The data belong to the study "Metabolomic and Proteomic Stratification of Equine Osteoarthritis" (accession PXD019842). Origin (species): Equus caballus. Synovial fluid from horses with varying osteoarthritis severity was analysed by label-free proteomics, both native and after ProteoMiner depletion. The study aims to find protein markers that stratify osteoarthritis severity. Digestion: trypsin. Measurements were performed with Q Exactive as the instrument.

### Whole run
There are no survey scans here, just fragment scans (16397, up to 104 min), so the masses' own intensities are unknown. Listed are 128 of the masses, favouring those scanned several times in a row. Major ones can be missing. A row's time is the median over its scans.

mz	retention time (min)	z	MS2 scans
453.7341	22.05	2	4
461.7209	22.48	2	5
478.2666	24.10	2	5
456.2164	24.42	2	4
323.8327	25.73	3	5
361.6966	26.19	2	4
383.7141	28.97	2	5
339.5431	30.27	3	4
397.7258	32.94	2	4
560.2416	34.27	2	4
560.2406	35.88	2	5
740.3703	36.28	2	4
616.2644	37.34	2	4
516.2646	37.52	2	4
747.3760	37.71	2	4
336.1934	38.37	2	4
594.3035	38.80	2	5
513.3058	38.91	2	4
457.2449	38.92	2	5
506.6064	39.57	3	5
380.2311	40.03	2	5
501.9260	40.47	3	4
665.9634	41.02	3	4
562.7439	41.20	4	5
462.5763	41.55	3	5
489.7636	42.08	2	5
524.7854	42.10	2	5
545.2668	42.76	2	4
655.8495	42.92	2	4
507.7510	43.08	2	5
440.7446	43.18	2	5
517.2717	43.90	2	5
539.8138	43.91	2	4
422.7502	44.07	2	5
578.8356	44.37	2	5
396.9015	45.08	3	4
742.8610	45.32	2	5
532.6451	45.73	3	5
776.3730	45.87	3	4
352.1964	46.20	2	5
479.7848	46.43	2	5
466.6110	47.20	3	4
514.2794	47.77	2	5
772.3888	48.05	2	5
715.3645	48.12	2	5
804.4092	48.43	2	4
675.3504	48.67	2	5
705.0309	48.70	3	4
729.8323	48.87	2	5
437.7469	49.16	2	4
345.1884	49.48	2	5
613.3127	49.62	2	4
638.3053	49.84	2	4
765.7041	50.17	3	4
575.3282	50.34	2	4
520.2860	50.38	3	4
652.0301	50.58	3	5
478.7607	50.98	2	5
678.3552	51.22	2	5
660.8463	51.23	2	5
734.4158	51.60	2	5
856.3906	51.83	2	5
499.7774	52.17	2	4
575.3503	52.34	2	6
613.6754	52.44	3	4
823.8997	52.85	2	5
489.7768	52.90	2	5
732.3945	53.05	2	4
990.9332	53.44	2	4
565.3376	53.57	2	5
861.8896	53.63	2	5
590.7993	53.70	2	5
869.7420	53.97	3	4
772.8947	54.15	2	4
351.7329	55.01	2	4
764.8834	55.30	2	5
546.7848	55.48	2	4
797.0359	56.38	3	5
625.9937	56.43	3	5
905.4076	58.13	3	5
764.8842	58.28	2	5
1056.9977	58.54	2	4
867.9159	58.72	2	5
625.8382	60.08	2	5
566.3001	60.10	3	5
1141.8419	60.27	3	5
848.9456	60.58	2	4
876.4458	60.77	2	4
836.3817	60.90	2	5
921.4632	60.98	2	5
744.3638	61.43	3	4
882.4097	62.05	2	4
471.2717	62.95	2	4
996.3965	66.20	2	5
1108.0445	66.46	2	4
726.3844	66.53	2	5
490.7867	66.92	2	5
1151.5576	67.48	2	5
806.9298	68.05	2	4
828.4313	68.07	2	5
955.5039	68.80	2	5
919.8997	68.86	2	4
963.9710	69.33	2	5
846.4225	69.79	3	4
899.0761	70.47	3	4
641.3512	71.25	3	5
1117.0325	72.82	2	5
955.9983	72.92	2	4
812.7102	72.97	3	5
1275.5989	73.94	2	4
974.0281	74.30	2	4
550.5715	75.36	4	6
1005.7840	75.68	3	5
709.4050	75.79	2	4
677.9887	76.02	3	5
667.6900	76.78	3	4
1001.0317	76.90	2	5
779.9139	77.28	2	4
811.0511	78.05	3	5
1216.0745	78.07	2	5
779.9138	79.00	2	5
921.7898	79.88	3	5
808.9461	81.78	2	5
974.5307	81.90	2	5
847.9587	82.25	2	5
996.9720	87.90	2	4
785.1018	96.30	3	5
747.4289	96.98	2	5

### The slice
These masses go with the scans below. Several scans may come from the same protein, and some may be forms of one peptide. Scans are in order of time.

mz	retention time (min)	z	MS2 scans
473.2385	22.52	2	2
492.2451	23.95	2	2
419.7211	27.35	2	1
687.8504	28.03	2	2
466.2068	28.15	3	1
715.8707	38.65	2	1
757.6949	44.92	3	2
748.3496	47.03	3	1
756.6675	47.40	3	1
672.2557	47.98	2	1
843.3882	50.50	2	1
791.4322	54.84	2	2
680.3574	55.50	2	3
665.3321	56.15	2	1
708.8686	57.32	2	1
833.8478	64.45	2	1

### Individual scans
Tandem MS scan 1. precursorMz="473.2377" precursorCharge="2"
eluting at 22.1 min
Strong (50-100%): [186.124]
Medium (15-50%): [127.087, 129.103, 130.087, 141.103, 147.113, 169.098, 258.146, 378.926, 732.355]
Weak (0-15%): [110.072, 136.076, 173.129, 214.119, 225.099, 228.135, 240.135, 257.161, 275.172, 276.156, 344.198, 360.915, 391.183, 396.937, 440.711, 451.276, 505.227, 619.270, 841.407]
Potential peptides: {"NVLNNDQ[+0.9840]K": "fair, 80%", "NVLNN[+0.9840]DQK": "speculative, 15%"}
Source protein: Thrombospondin-4 (THBS4, F7E0P3)
Explained peaks for the first candidate: [(129.103, "y1-H2O"), (130.087, "y1-NH3"), (147.113, "y1"), (186.124, "a2"), (214.119, "b2"), (228.135, "internal LN"), (258.146, "y2-H2O"), (276.156, "y2"), (391.183, "y3"), (505.227, "y4"), (619.270, "y5"), (732.355, "y6")]

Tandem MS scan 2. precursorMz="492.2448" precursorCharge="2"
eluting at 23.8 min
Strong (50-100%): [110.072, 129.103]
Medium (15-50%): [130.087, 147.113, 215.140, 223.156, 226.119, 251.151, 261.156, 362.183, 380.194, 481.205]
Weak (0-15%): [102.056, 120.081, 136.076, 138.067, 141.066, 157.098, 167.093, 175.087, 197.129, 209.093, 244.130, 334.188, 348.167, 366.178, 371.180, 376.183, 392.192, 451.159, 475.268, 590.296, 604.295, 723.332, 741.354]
Potential peptides: {"ELHLDN[+0.9840]NK": "firm, 99%"}
Source protein: Decorin (DCN, O46542) (or a close relative)
Explained peaks: [(102.056, "a1"), (110.072, "imm H"), (129.103, "y1-H2O"), (130.087, "y1-NH3"), (147.113, "y1"), (215.140, "a2"), (223.156, "internal LH-CO"), (244.130, "y2-NH3"), (251.151, "internal LH"), (261.156, "y2"), (362.183, "b3-H2O"), (366.178, "internal HLD"), (371.180, "y6²⁺"), (376.183, "y3"), (380.194, "b3"), (475.268, "b4-H2O"), (481.205, "internal HLDN[+0.9840]"), (590.296, "b5-H2O"), (604.295, "y5"), (723.332, "b6"), (741.354, "y6")]

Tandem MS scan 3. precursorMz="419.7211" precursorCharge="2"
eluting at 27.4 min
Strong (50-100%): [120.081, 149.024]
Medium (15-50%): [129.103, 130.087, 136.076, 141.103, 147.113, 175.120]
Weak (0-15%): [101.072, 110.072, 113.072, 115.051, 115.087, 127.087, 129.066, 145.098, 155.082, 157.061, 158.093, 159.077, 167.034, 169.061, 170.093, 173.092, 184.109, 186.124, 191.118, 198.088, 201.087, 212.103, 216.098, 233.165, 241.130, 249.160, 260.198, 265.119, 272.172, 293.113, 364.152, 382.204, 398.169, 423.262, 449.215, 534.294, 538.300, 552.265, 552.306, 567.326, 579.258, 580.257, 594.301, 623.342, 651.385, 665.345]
Potential peptides: {"GGTAEYLK": "firm, 99%"}
Source protein: Milk fat globule EGF and factor V/VIII domain containing (MFGE8, F7B0S3)
Explained peaks: [(115.051, "b2"), (129.103, "y1-H2O"), (130.087, "y1-NH3"), (136.076, "imm Y"), (147.113, "y1"), (198.088, "b3-H2O"), (216.098, "b3"), (260.198, "y2"), (364.152, "internal AEY"), (382.204, "y7-H2O²⁺"), (398.169, "b5-H2O"), (423.262, "y3"), (534.294, "y4-H2O"), (552.306, "y4"), (623.342, "y5")]

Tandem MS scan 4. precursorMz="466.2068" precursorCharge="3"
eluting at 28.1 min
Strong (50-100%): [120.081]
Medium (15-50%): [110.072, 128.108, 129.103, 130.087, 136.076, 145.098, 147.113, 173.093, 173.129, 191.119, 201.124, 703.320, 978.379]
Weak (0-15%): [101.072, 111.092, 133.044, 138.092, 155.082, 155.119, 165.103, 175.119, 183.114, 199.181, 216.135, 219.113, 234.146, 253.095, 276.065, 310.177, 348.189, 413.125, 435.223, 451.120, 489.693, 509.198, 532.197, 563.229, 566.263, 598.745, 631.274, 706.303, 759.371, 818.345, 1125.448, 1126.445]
Potential peptides: {"VTAFC[+57.0215]DHMSNSK": "firm, 99%"}
Source protein: Adiponectin B (ADIB, A0A3B0ITF5)
Explained peaks: [(110.072, "imm H"), (120.081, "imm F"), (129.103, "y1-H2O"), (130.087, "y1-NH3"), (133.044, "imm C(cam)"), (145.098, "internal TA-CO"), (147.113, "y1"), (155.082, "internal TA-H2O"), (173.093, "internal TA"), (173.129, "a2"), (183.114, "b2-H2O"), (191.119, "internal AF-CO"), (201.124, "b2"), (216.135, "y2-H2O"), (219.113, "internal AF"), (234.146, "y2"), (253.095, "internal DH"), (276.065, "internal C[+57.0215]D"), (348.189, "y3"), (413.125, "internal C[+57.0215]DH"), (435.223, "y4"), (489.693, "y8²⁺"), (563.229, "y9²⁺"), (566.263, "y5"), (598.745, "y10²⁺"), (703.320, "y6"), (818.345, "y7"), (978.379, "y8"), (1125.448, "y9"), (1126.445, "y9+i")]

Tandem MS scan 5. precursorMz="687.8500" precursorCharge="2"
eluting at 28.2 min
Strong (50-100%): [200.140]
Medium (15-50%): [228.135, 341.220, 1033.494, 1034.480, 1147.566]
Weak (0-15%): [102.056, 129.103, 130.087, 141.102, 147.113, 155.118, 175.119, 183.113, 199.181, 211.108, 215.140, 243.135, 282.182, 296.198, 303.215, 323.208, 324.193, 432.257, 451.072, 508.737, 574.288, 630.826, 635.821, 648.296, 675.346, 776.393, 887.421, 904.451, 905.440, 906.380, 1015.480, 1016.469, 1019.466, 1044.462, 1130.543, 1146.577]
Potential peptides: {"NLIEQ[+0.9840]TNEERK": "firm, 98%"}
Source protein: Clusterin (CLU, Q29482)
Explained peaks: [(102.056, "imm E"), (129.103, "y1-H2O"), (130.087, "y1-NH3"), (147.113, "y1"), (200.140, "a2"), (211.108, "b2-NH3"), (215.140, "internal IE-CO"), (228.135, "b2"), (243.135, "internal IE"), (303.215, "y2"), (323.208, "b3-H2O"), (324.193, "b3-NH3"), (341.220, "b3"), (432.257, "y3"), (508.737, "y8-H2O²⁺"), (574.288, "y9²⁺"), (630.826, "y10²⁺"), (675.346, "y5"), (776.393, "y6"), (887.421, "y7-H2O"), (905.440, "y7"), (1016.469, "y8-H2O"), (1034.480, "y8"), (1130.543, "y9-NH3"), (1147.566, "y9")]

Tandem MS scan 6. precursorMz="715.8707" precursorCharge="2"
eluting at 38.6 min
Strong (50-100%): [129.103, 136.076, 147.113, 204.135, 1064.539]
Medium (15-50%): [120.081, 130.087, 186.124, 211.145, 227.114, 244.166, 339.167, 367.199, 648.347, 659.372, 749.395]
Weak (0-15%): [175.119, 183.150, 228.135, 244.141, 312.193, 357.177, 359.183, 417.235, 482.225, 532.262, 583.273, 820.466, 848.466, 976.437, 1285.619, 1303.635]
Potential peptides: {"SRYLQTVTDYGK": "firm, 99%"}
Source protein: Apolipoprotein A-II (APOA2, P83704)
Explained peaks: [(129.103, "y1-H2O"), (130.087, "y1-NH3"), (136.076, "imm Y"), (147.113, "y1"), (186.124, "y2-H2O"), (204.135, "y2"), (227.114, "b2-NH3"), (244.141, "b2"), (367.199, "y3"), (482.225, "y4"), (583.273, "y5"), (648.347, "b5"), (749.395, "b6"), (820.466, "a7"), (848.466, "b7"), (1064.539, "b9")]

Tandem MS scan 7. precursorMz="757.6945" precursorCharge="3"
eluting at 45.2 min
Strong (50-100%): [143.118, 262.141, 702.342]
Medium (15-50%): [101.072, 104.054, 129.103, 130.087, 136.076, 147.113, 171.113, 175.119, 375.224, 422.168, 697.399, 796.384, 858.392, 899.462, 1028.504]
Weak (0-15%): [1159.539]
Potential peptides: {"AVSDRELQEMSTQGSNYIN[+0.9840]K": "good, 90%"}
Source protein: Clusterin (CLU, Q29482)
Explained peaks: [(101.072, "imm Q"), (104.054, "imm M"), (129.103, "y1-H2O"), (130.087, "y1-NH3"), (136.076, "imm Y"), (143.118, "a2"), (147.113, "y1"), (171.113, "b2"), (262.141, "y2"), (375.224, "y3"), (422.168, "internal GSNY"), (796.384, "y7"), (858.392, "b16-H2O²⁺"), (899.462, "b8"), (1028.504, "b9"), (1159.539, "b10")]

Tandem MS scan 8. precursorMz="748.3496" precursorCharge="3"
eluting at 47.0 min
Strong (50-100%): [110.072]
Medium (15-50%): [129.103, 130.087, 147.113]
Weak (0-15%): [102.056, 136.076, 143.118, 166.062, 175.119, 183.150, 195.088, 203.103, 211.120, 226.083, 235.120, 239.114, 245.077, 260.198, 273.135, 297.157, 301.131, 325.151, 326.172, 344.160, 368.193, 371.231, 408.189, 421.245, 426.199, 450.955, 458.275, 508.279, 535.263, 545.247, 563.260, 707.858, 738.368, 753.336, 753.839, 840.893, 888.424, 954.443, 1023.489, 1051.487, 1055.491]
Potential peptides: {"AN[-17.0265]GVTHPIDYHTTDYADEIK": "fair, 70%"}
Source protein: Synaptic vesicle membrane protein VAT-1 homolog (VAT1, F6XC16), if the peptide is right
Explained peaks: [(102.056, "imm E"), (110.072, "imm H"), (129.103, "y1-H2O"), (130.087, "y1-NH3"), (136.076, "imm Y"), (147.113, "y1"), (203.103, "internal TT"), (211.120, "internal TH-CO"), (226.083, "b3"), (235.120, "internal HP"), (239.114, "internal TH"), (245.077, "internal DE"), (260.198, "y2"), (273.135, "internal YH-CO"), (297.157, "a4"), (301.131, "internal YH"), (325.151, "b4"), (326.172, "internal PID"), (371.231, "y3-H2O"), (408.189, "b5-H2O"), (426.199, "b5"), (535.263, "a6"), (545.247, "b6-H2O"), (563.260, "b6"), (738.368, "y6"), (753.336, "b14²⁺"), (753.839, "b14²⁺+i"), (840.893, "y14²⁺"), (888.424, "b9"), (954.443, "y8"), (1023.489, "a10"), (1051.487, "b10"), (1055.491, "y9")]

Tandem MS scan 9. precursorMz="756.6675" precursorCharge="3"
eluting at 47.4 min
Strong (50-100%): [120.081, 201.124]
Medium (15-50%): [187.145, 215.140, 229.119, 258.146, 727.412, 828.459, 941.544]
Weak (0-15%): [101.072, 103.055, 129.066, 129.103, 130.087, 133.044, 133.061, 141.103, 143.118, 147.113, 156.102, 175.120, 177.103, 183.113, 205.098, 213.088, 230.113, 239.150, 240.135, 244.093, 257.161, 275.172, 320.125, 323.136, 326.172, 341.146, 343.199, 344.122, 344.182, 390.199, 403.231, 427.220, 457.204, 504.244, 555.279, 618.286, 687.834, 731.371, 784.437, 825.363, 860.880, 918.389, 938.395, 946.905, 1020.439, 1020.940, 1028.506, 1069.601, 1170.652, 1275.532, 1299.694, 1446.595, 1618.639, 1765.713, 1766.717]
Potential peptides: {"DIFGDAC[+57.0215]DNC[+57.0215]RNVLNNDQK": "firm, 99%"}
Source protein: Thrombospondin-4 (THBS4, F7E0P3)
Explained peaks: [(101.072, "imm Q"), (120.081, "imm F"), (129.103, "y1-H2O"), (130.087, "y1-NH3"), (133.044, "imm C(cam)"), (147.113, "y1"), (177.103, "internal FG-CO"), (201.124, "a2"), (205.098, "internal FG"), (229.119, "b2"), (244.093, "internal DQ"), (257.161, "y2-H2O"), (258.146, "y2-NH3"), (275.172, "y2"), (320.125, "internal FGD"), (344.122, "internal NND"), (390.199, "y3"), (457.204, "internal LNND"), (504.244, "y4"), (618.286, "y5"), (687.834, "y11²⁺"), (731.371, "y6"), (825.363, "y13²⁺"), (860.880, "y14²⁺"), (918.389, "y15²⁺"), (938.395, "y16-NH3²⁺"), (946.905, "y16²⁺"), (1020.439, "y17²⁺"), (1020.940, "y17²⁺+i")]

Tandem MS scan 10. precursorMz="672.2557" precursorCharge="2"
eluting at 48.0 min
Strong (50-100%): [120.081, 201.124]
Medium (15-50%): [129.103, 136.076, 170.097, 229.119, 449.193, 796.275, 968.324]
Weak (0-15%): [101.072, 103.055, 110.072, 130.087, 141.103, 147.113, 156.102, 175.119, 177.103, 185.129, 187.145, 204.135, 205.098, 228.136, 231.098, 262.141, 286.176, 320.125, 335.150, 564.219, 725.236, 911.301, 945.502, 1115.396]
Potential peptides: {"DIFGDAC[+57.0215]DN[+0.9840]C[+57.0215]R": "speculative, 25%"}
Source protein: Thrombospondin-4 (THBS4, F7E0P3), if the peptide is right
Explained peaks: [(120.081, "imm F"), (175.119, "y1"), (177.103, "internal FG-CO"), (201.124, "a2"), (205.098, "internal FG"), (229.119, "b2"), (320.125, "internal FGD"), (335.150, "y2"), (725.236, "y5"), (796.275, "y6"), (911.301, "y7"), (968.324, "y8"), (1115.396, "y9")]

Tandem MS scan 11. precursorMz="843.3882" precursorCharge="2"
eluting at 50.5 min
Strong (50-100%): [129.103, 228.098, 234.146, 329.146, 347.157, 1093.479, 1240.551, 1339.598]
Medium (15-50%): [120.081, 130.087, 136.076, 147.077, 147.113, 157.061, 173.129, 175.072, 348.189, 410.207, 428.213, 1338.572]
Potential peptides: {"SSATVFGLYSSTDNSK with a sodium ion in place of a proton (+21.982 Da) (unlocalised)": "tentative, 40%"}
Source protein: Thrombospondin-4 (THBS4, F7E0P3), if the peptide is right
Explained peaks: [(120.081, "imm F"), (129.103, "y1-H2O"), (130.087, "y1-NH3"), (136.076, "imm Y"), (147.077, "a2"), (147.113, "y1"), (157.061, "b2-H2O"), (175.072, "b2"), (228.098, "b3-H2O"), (234.146, "y2"), (329.146, "b4-H2O"), (347.157, "b4"), (348.189, "y3"), (428.213, "b5-H2O"), (1093.479, "y10"), (1240.551, "y11")]

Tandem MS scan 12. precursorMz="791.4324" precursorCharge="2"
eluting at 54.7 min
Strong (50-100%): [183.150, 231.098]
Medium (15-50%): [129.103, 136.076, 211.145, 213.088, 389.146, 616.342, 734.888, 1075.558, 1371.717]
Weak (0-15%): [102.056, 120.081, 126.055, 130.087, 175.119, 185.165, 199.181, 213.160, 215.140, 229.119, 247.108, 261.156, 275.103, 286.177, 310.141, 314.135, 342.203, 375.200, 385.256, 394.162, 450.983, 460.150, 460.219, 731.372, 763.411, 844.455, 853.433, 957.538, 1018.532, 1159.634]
Potential peptides: {"LPPDTTLLDLQNNK": "firm, 99%"}
Source protein: Decorin (DCN, O46542)
Explained peaks: [(129.103, "y1-H2O"), (130.087, "y1-NH3"), (183.150, "a2"), (211.145, "b2"), (261.156, "y2"), (310.141, "internal PPD"), (314.135, "internal PDT"), (342.203, "internal LLD"), (375.200, "y3"), (616.342, "y5"), (731.372, "y6"), (734.888, "y13²⁺"), (844.455, "y7"), (957.538, "y8"), (1159.634, "y10"), (1371.717, "y12")]

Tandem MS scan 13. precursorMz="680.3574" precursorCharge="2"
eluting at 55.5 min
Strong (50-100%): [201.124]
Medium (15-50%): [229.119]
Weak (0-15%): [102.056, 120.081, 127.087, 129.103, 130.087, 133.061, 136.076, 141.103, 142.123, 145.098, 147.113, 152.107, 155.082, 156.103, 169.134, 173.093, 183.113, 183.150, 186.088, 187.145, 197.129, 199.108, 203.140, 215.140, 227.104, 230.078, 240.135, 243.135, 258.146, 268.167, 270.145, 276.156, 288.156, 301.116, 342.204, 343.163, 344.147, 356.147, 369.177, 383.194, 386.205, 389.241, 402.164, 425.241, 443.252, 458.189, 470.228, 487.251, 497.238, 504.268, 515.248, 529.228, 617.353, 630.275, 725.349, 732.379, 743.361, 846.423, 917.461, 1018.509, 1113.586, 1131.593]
Potential peptides: {"DILTANDIDIEK": "firm, 99%"}
Source protein: Apolipoprotein D (APOD, A0A9L0SZP4)
Explained peaks: [(102.056, "imm E"), (129.103, "y1-H2O"), (130.087, "y1-NH3"), (145.098, "internal TA-CO"), (147.113, "y1"), (155.082, "internal TA-H2O"), (173.093, "internal TA"), (186.088, "internal AN"), (187.145, "internal LT-CO"), (197.129, "internal LT-H2O"), (201.124, "a2"), (215.140, "internal LT"), (229.119, "b2"), (230.078, "internal ND"), (243.135, "internal IE"), (258.146, "y2-H2O"), (276.156, "y2"), (301.116, "internal AND"), (342.204, "b3"), (343.163, "internal NDI"), (344.147, "internal DID"), (389.241, "y3"), (402.164, "internal TAND"), (425.241, "b4-H2O"), (443.252, "b4"), (458.189, "internal NDID"), (504.268, "y4"), (617.353, "y5"), (725.349, "b7-H2O"), (732.379, "y6"), (743.361, "b7"), (846.423, "y7"), (917.461, "y8"), (1018.509, "y9"), (1113.586, "y10-H2O"), (1131.593, "y10")]

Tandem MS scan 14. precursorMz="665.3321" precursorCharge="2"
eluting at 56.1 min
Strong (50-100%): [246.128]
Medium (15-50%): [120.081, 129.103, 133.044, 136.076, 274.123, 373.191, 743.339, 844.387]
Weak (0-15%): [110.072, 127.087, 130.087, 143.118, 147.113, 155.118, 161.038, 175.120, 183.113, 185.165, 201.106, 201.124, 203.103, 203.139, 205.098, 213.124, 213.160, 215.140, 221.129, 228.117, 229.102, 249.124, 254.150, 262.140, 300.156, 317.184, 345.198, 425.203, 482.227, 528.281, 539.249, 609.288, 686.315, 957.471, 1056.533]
Potential peptides: {"C[+57.0215]LVLTGFGGYDK": "firm, 99%"}
Source protein: Synaptic vesicle membrane protein VAT-1 homolog (VAT1, F6XC16)
Explained peaks: [(120.081, "imm F"), (129.103, "y1-H2O"), (130.087, "y1-NH3"), (133.044, "a1"), (136.076, "imm Y"), (147.113, "y1"), (185.165, "internal LV-CO"), (205.098, "internal GF"), (213.160, "internal LV"), (215.140, "internal LT"), (246.128, "a2"), (262.140, "y2"), (274.123, "b2"), (345.198, "a3"), (373.191, "b3"), (425.203, "y3"), (482.227, "y4"), (539.249, "y5"), (686.315, "y6"), (743.339, "y7"), (844.387, "y8"), (957.471, "y9"), (1056.533, "y10")]

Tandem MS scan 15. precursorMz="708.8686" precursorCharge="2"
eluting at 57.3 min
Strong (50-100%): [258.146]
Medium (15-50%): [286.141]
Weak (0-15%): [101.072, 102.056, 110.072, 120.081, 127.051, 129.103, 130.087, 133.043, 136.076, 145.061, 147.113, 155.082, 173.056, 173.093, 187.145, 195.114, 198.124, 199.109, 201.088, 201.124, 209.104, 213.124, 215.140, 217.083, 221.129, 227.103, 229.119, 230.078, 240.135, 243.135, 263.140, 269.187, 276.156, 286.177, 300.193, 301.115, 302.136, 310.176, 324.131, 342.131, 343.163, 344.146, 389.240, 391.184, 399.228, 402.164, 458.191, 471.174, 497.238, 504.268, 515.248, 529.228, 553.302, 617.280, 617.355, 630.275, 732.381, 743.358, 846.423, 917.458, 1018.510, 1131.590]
Relative to scan 13, the neutral mass is about 57.02 Da heavier. Shared peaks include that scan's y3, y4, y5, y6, y7, y8, y9 and y10. Shifted by that mass: scan 13's b2 to 286.141, b3 to 399.228.
Potential peptides: {"[+57.0215]-DILTANDIDIEK": "good, 85%"}
Source protein: Apolipoprotein D (APOD, A0A9L0SZP4)
Explained peaks: [(102.056, "imm E"), (129.103, "y1-H2O"), (130.087, "y1-NH3"), (145.061, "a1"), (147.113, "y1"), (155.082, "internal TA-H2O"), (173.056, "b1"), (173.093, "internal TA"), (187.145, "internal LT-CO"), (201.124, "internal DI-CO"), (215.140, "internal LT"), (229.119, "internal DI"), (230.078, "internal ND"), (243.135, "internal IE"), (258.146, "a2"), (276.156, "y2"), (286.141, "b2"), (286.177, "internal LTA"), (301.115, "internal AND"), (343.163, "internal NDI"), (344.146, "internal DID"), (389.240, "y3"), (399.228, "b3"), (402.164, "internal TAND"), (458.191, "internal NDID"), (504.268, "y4"), (553.302, "b5-H2O"), (617.355, "y5"), (732.381, "y6"), (846.423, "y7"), (917.458, "y8"), (1018.510, "y9"), (1131.590, "y10")]

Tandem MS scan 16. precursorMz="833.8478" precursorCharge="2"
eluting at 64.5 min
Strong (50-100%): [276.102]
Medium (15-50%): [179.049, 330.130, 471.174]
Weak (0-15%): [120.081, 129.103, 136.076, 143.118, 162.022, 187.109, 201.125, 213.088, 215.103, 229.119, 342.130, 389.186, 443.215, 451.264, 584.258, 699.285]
Potential peptides: {"DVDIDSYPDEELPC[+57.0215]": "good, 90%"}
Source protein: Thrombospondin-4 (THBS4, F7E0P3)
Explained peaks: [(136.076, "imm Y"), (179.049, "y1"), (187.109, "a2"), (201.125, "internal DI-CO"), (213.088, "internal PD"), (215.103, "b2"), (229.119, "internal DI"), (276.102, "y2"), (330.130, "b3"), (342.130, "internal PDE"), (389.186, "y3"), (443.215, "b4"), (471.174, "internal PDEE"), (584.258, "internal PDEEL")]

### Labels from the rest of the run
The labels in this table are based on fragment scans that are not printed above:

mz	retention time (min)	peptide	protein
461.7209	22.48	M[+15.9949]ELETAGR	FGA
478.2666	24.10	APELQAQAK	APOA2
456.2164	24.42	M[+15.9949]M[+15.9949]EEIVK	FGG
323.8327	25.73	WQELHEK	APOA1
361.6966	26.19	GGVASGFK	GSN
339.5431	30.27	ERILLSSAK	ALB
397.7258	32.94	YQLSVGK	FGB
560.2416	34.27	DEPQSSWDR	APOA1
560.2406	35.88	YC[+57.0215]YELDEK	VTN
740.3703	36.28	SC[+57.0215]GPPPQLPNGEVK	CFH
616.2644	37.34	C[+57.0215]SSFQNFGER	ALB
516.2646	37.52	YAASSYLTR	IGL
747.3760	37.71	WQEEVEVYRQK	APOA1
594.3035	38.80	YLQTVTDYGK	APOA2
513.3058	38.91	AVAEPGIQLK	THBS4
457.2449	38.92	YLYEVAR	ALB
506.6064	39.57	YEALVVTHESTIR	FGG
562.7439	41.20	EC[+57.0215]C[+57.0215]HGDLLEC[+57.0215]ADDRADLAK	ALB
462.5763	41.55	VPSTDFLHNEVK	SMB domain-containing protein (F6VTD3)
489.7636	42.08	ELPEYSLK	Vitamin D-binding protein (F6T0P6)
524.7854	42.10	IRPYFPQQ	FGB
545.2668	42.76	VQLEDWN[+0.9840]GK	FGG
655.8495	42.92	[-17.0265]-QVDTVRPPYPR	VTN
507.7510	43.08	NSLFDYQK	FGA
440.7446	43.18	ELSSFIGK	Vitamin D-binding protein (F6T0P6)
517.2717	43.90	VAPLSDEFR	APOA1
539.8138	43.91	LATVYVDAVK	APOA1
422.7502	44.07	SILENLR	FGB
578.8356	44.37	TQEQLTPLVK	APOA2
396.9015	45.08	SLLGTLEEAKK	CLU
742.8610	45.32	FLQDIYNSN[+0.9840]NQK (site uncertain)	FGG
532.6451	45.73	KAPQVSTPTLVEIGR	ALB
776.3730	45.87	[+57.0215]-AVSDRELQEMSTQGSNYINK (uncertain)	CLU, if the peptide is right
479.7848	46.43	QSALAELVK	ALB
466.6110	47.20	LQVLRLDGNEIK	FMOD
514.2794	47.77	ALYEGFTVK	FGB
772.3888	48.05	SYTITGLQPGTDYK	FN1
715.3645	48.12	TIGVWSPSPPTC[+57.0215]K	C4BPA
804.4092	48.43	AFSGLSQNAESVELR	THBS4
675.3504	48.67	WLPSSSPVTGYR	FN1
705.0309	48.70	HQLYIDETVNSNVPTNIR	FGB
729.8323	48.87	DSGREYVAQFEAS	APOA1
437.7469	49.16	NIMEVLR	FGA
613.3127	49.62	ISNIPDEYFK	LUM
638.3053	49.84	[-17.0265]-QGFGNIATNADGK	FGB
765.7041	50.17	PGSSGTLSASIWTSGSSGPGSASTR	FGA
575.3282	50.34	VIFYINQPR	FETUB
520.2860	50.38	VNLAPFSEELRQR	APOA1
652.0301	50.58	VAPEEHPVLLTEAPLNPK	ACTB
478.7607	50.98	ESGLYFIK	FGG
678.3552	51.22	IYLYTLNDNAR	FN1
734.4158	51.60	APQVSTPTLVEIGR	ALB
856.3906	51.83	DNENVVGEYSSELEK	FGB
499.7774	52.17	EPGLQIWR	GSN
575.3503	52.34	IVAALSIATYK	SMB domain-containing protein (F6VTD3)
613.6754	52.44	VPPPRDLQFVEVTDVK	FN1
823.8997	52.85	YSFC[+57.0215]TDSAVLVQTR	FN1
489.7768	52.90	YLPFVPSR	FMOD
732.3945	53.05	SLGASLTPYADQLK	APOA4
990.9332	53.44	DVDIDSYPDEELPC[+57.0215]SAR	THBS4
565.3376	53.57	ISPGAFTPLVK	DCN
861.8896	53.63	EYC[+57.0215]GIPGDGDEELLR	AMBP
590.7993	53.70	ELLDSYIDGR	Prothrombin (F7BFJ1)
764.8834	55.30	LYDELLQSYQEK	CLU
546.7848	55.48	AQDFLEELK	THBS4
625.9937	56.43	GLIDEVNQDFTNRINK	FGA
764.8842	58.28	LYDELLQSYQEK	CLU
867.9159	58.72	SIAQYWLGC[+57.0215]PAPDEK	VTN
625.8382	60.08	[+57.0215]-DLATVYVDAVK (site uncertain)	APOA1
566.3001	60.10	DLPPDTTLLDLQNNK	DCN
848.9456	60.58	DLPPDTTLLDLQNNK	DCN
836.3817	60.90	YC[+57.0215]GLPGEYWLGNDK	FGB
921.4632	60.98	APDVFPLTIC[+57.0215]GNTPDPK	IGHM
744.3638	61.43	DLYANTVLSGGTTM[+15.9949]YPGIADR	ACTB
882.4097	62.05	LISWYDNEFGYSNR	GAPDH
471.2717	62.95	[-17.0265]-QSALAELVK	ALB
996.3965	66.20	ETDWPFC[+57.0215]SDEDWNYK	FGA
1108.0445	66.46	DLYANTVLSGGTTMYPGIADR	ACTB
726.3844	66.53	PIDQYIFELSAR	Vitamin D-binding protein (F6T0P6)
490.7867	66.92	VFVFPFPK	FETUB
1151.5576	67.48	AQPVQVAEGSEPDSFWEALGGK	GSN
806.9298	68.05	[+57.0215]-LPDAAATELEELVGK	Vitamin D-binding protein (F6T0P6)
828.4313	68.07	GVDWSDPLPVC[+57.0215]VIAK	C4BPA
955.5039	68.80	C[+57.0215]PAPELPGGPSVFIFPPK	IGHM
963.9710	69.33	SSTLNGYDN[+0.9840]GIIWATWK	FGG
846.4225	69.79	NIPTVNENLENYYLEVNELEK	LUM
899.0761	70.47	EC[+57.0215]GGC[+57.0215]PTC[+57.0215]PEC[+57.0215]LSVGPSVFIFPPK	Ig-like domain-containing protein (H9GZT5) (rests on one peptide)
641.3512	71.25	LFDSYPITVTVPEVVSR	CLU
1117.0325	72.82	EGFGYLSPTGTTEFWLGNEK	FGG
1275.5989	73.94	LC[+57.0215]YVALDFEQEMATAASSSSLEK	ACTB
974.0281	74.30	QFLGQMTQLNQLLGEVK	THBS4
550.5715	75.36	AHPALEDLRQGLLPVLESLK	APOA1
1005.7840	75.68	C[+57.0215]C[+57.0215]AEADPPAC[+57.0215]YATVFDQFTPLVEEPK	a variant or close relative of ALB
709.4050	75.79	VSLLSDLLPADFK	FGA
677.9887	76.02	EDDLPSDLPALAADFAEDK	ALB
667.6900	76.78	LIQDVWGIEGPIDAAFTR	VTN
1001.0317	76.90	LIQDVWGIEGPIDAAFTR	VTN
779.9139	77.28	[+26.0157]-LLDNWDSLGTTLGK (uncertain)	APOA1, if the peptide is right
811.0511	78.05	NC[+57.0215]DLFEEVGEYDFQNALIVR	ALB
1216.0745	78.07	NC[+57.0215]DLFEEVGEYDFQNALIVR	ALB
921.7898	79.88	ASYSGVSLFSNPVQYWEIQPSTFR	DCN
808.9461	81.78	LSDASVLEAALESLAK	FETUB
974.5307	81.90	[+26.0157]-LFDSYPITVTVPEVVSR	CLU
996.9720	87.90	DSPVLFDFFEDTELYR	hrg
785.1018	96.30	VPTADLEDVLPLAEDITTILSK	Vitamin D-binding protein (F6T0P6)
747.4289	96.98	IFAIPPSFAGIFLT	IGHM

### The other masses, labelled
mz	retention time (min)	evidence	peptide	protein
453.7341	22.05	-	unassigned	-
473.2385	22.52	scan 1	NVLNNDQ[+0.9840]K (site uncertain)	THBS4
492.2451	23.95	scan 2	ELHLDN[+0.9840]NK	DCN (or a close relative)
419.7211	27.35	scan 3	GGTAEYLK	MFGE8
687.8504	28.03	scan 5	NLIEQ[+0.9840]TNEERK	CLU
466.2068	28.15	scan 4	VTAFC[+57.0215]DHMSNSK	ADIB
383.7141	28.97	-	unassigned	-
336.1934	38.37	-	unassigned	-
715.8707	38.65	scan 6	SRYLQTVTDYGK	APOA2
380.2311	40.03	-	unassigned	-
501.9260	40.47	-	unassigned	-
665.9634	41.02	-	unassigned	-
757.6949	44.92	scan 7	AVSDRELQEMSTQGSNYIN[+0.9840]K	CLU
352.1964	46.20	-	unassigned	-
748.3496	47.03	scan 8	AN[-17.0265]GVTHPIDYHTTDYADEIK (uncertain)	VAT1, if the peptide is right
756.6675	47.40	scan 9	DIFGDAC[+57.0215]DNC[+57.0215]RNVLNNDQK	THBS4
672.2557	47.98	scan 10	DIFGDAC[+57.0215]DN[+0.9840]C[+57.0215]R (only a guess)	THBS4, if the peptide is right
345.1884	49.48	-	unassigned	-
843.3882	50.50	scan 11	SSATVFGLYSSTDNSK plus a sodium ion in place of a proton (+21.982 Da), site not determined (only a guess)	THBS4, if the peptide is right
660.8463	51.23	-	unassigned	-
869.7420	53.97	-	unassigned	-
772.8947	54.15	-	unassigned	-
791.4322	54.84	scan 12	LPPDTTLLDLQNNK	DCN
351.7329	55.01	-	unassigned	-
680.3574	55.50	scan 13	DILTANDIDIEK	APOD
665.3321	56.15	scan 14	C[+57.0215]LVLTGFGGYDK	VAT1
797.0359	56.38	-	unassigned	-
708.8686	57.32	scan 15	[+57.0215]-DILTANDIDIEK	APOD
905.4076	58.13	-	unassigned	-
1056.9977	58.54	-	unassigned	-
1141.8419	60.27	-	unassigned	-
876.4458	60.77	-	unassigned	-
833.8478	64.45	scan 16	DVDIDSYPDEELPC[+57.0215]	THBS4
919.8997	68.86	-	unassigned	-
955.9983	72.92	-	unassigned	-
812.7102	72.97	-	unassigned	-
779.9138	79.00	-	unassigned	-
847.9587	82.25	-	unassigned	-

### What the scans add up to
- Scans 1, 9 and 16: 3 peptides of Thrombospondin-4 (THBS4, F7E0P3). These scans cover residues 464-477 and 537-555 of its 961 residues. Scans 10 and 11 may belong here too.
- Scans 2 and 12: 2 peptides of Decorin (DCN, O46542). These scans cover residues 80-93 and 274-281 of its 360 residues. 1 of the peptides could also come from a close relative.
- Scans 5 and 7: 2 peptides of Clusterin (CLU, Q29482). These scans cover residues 24-43 and 57-67 of its 449 residues.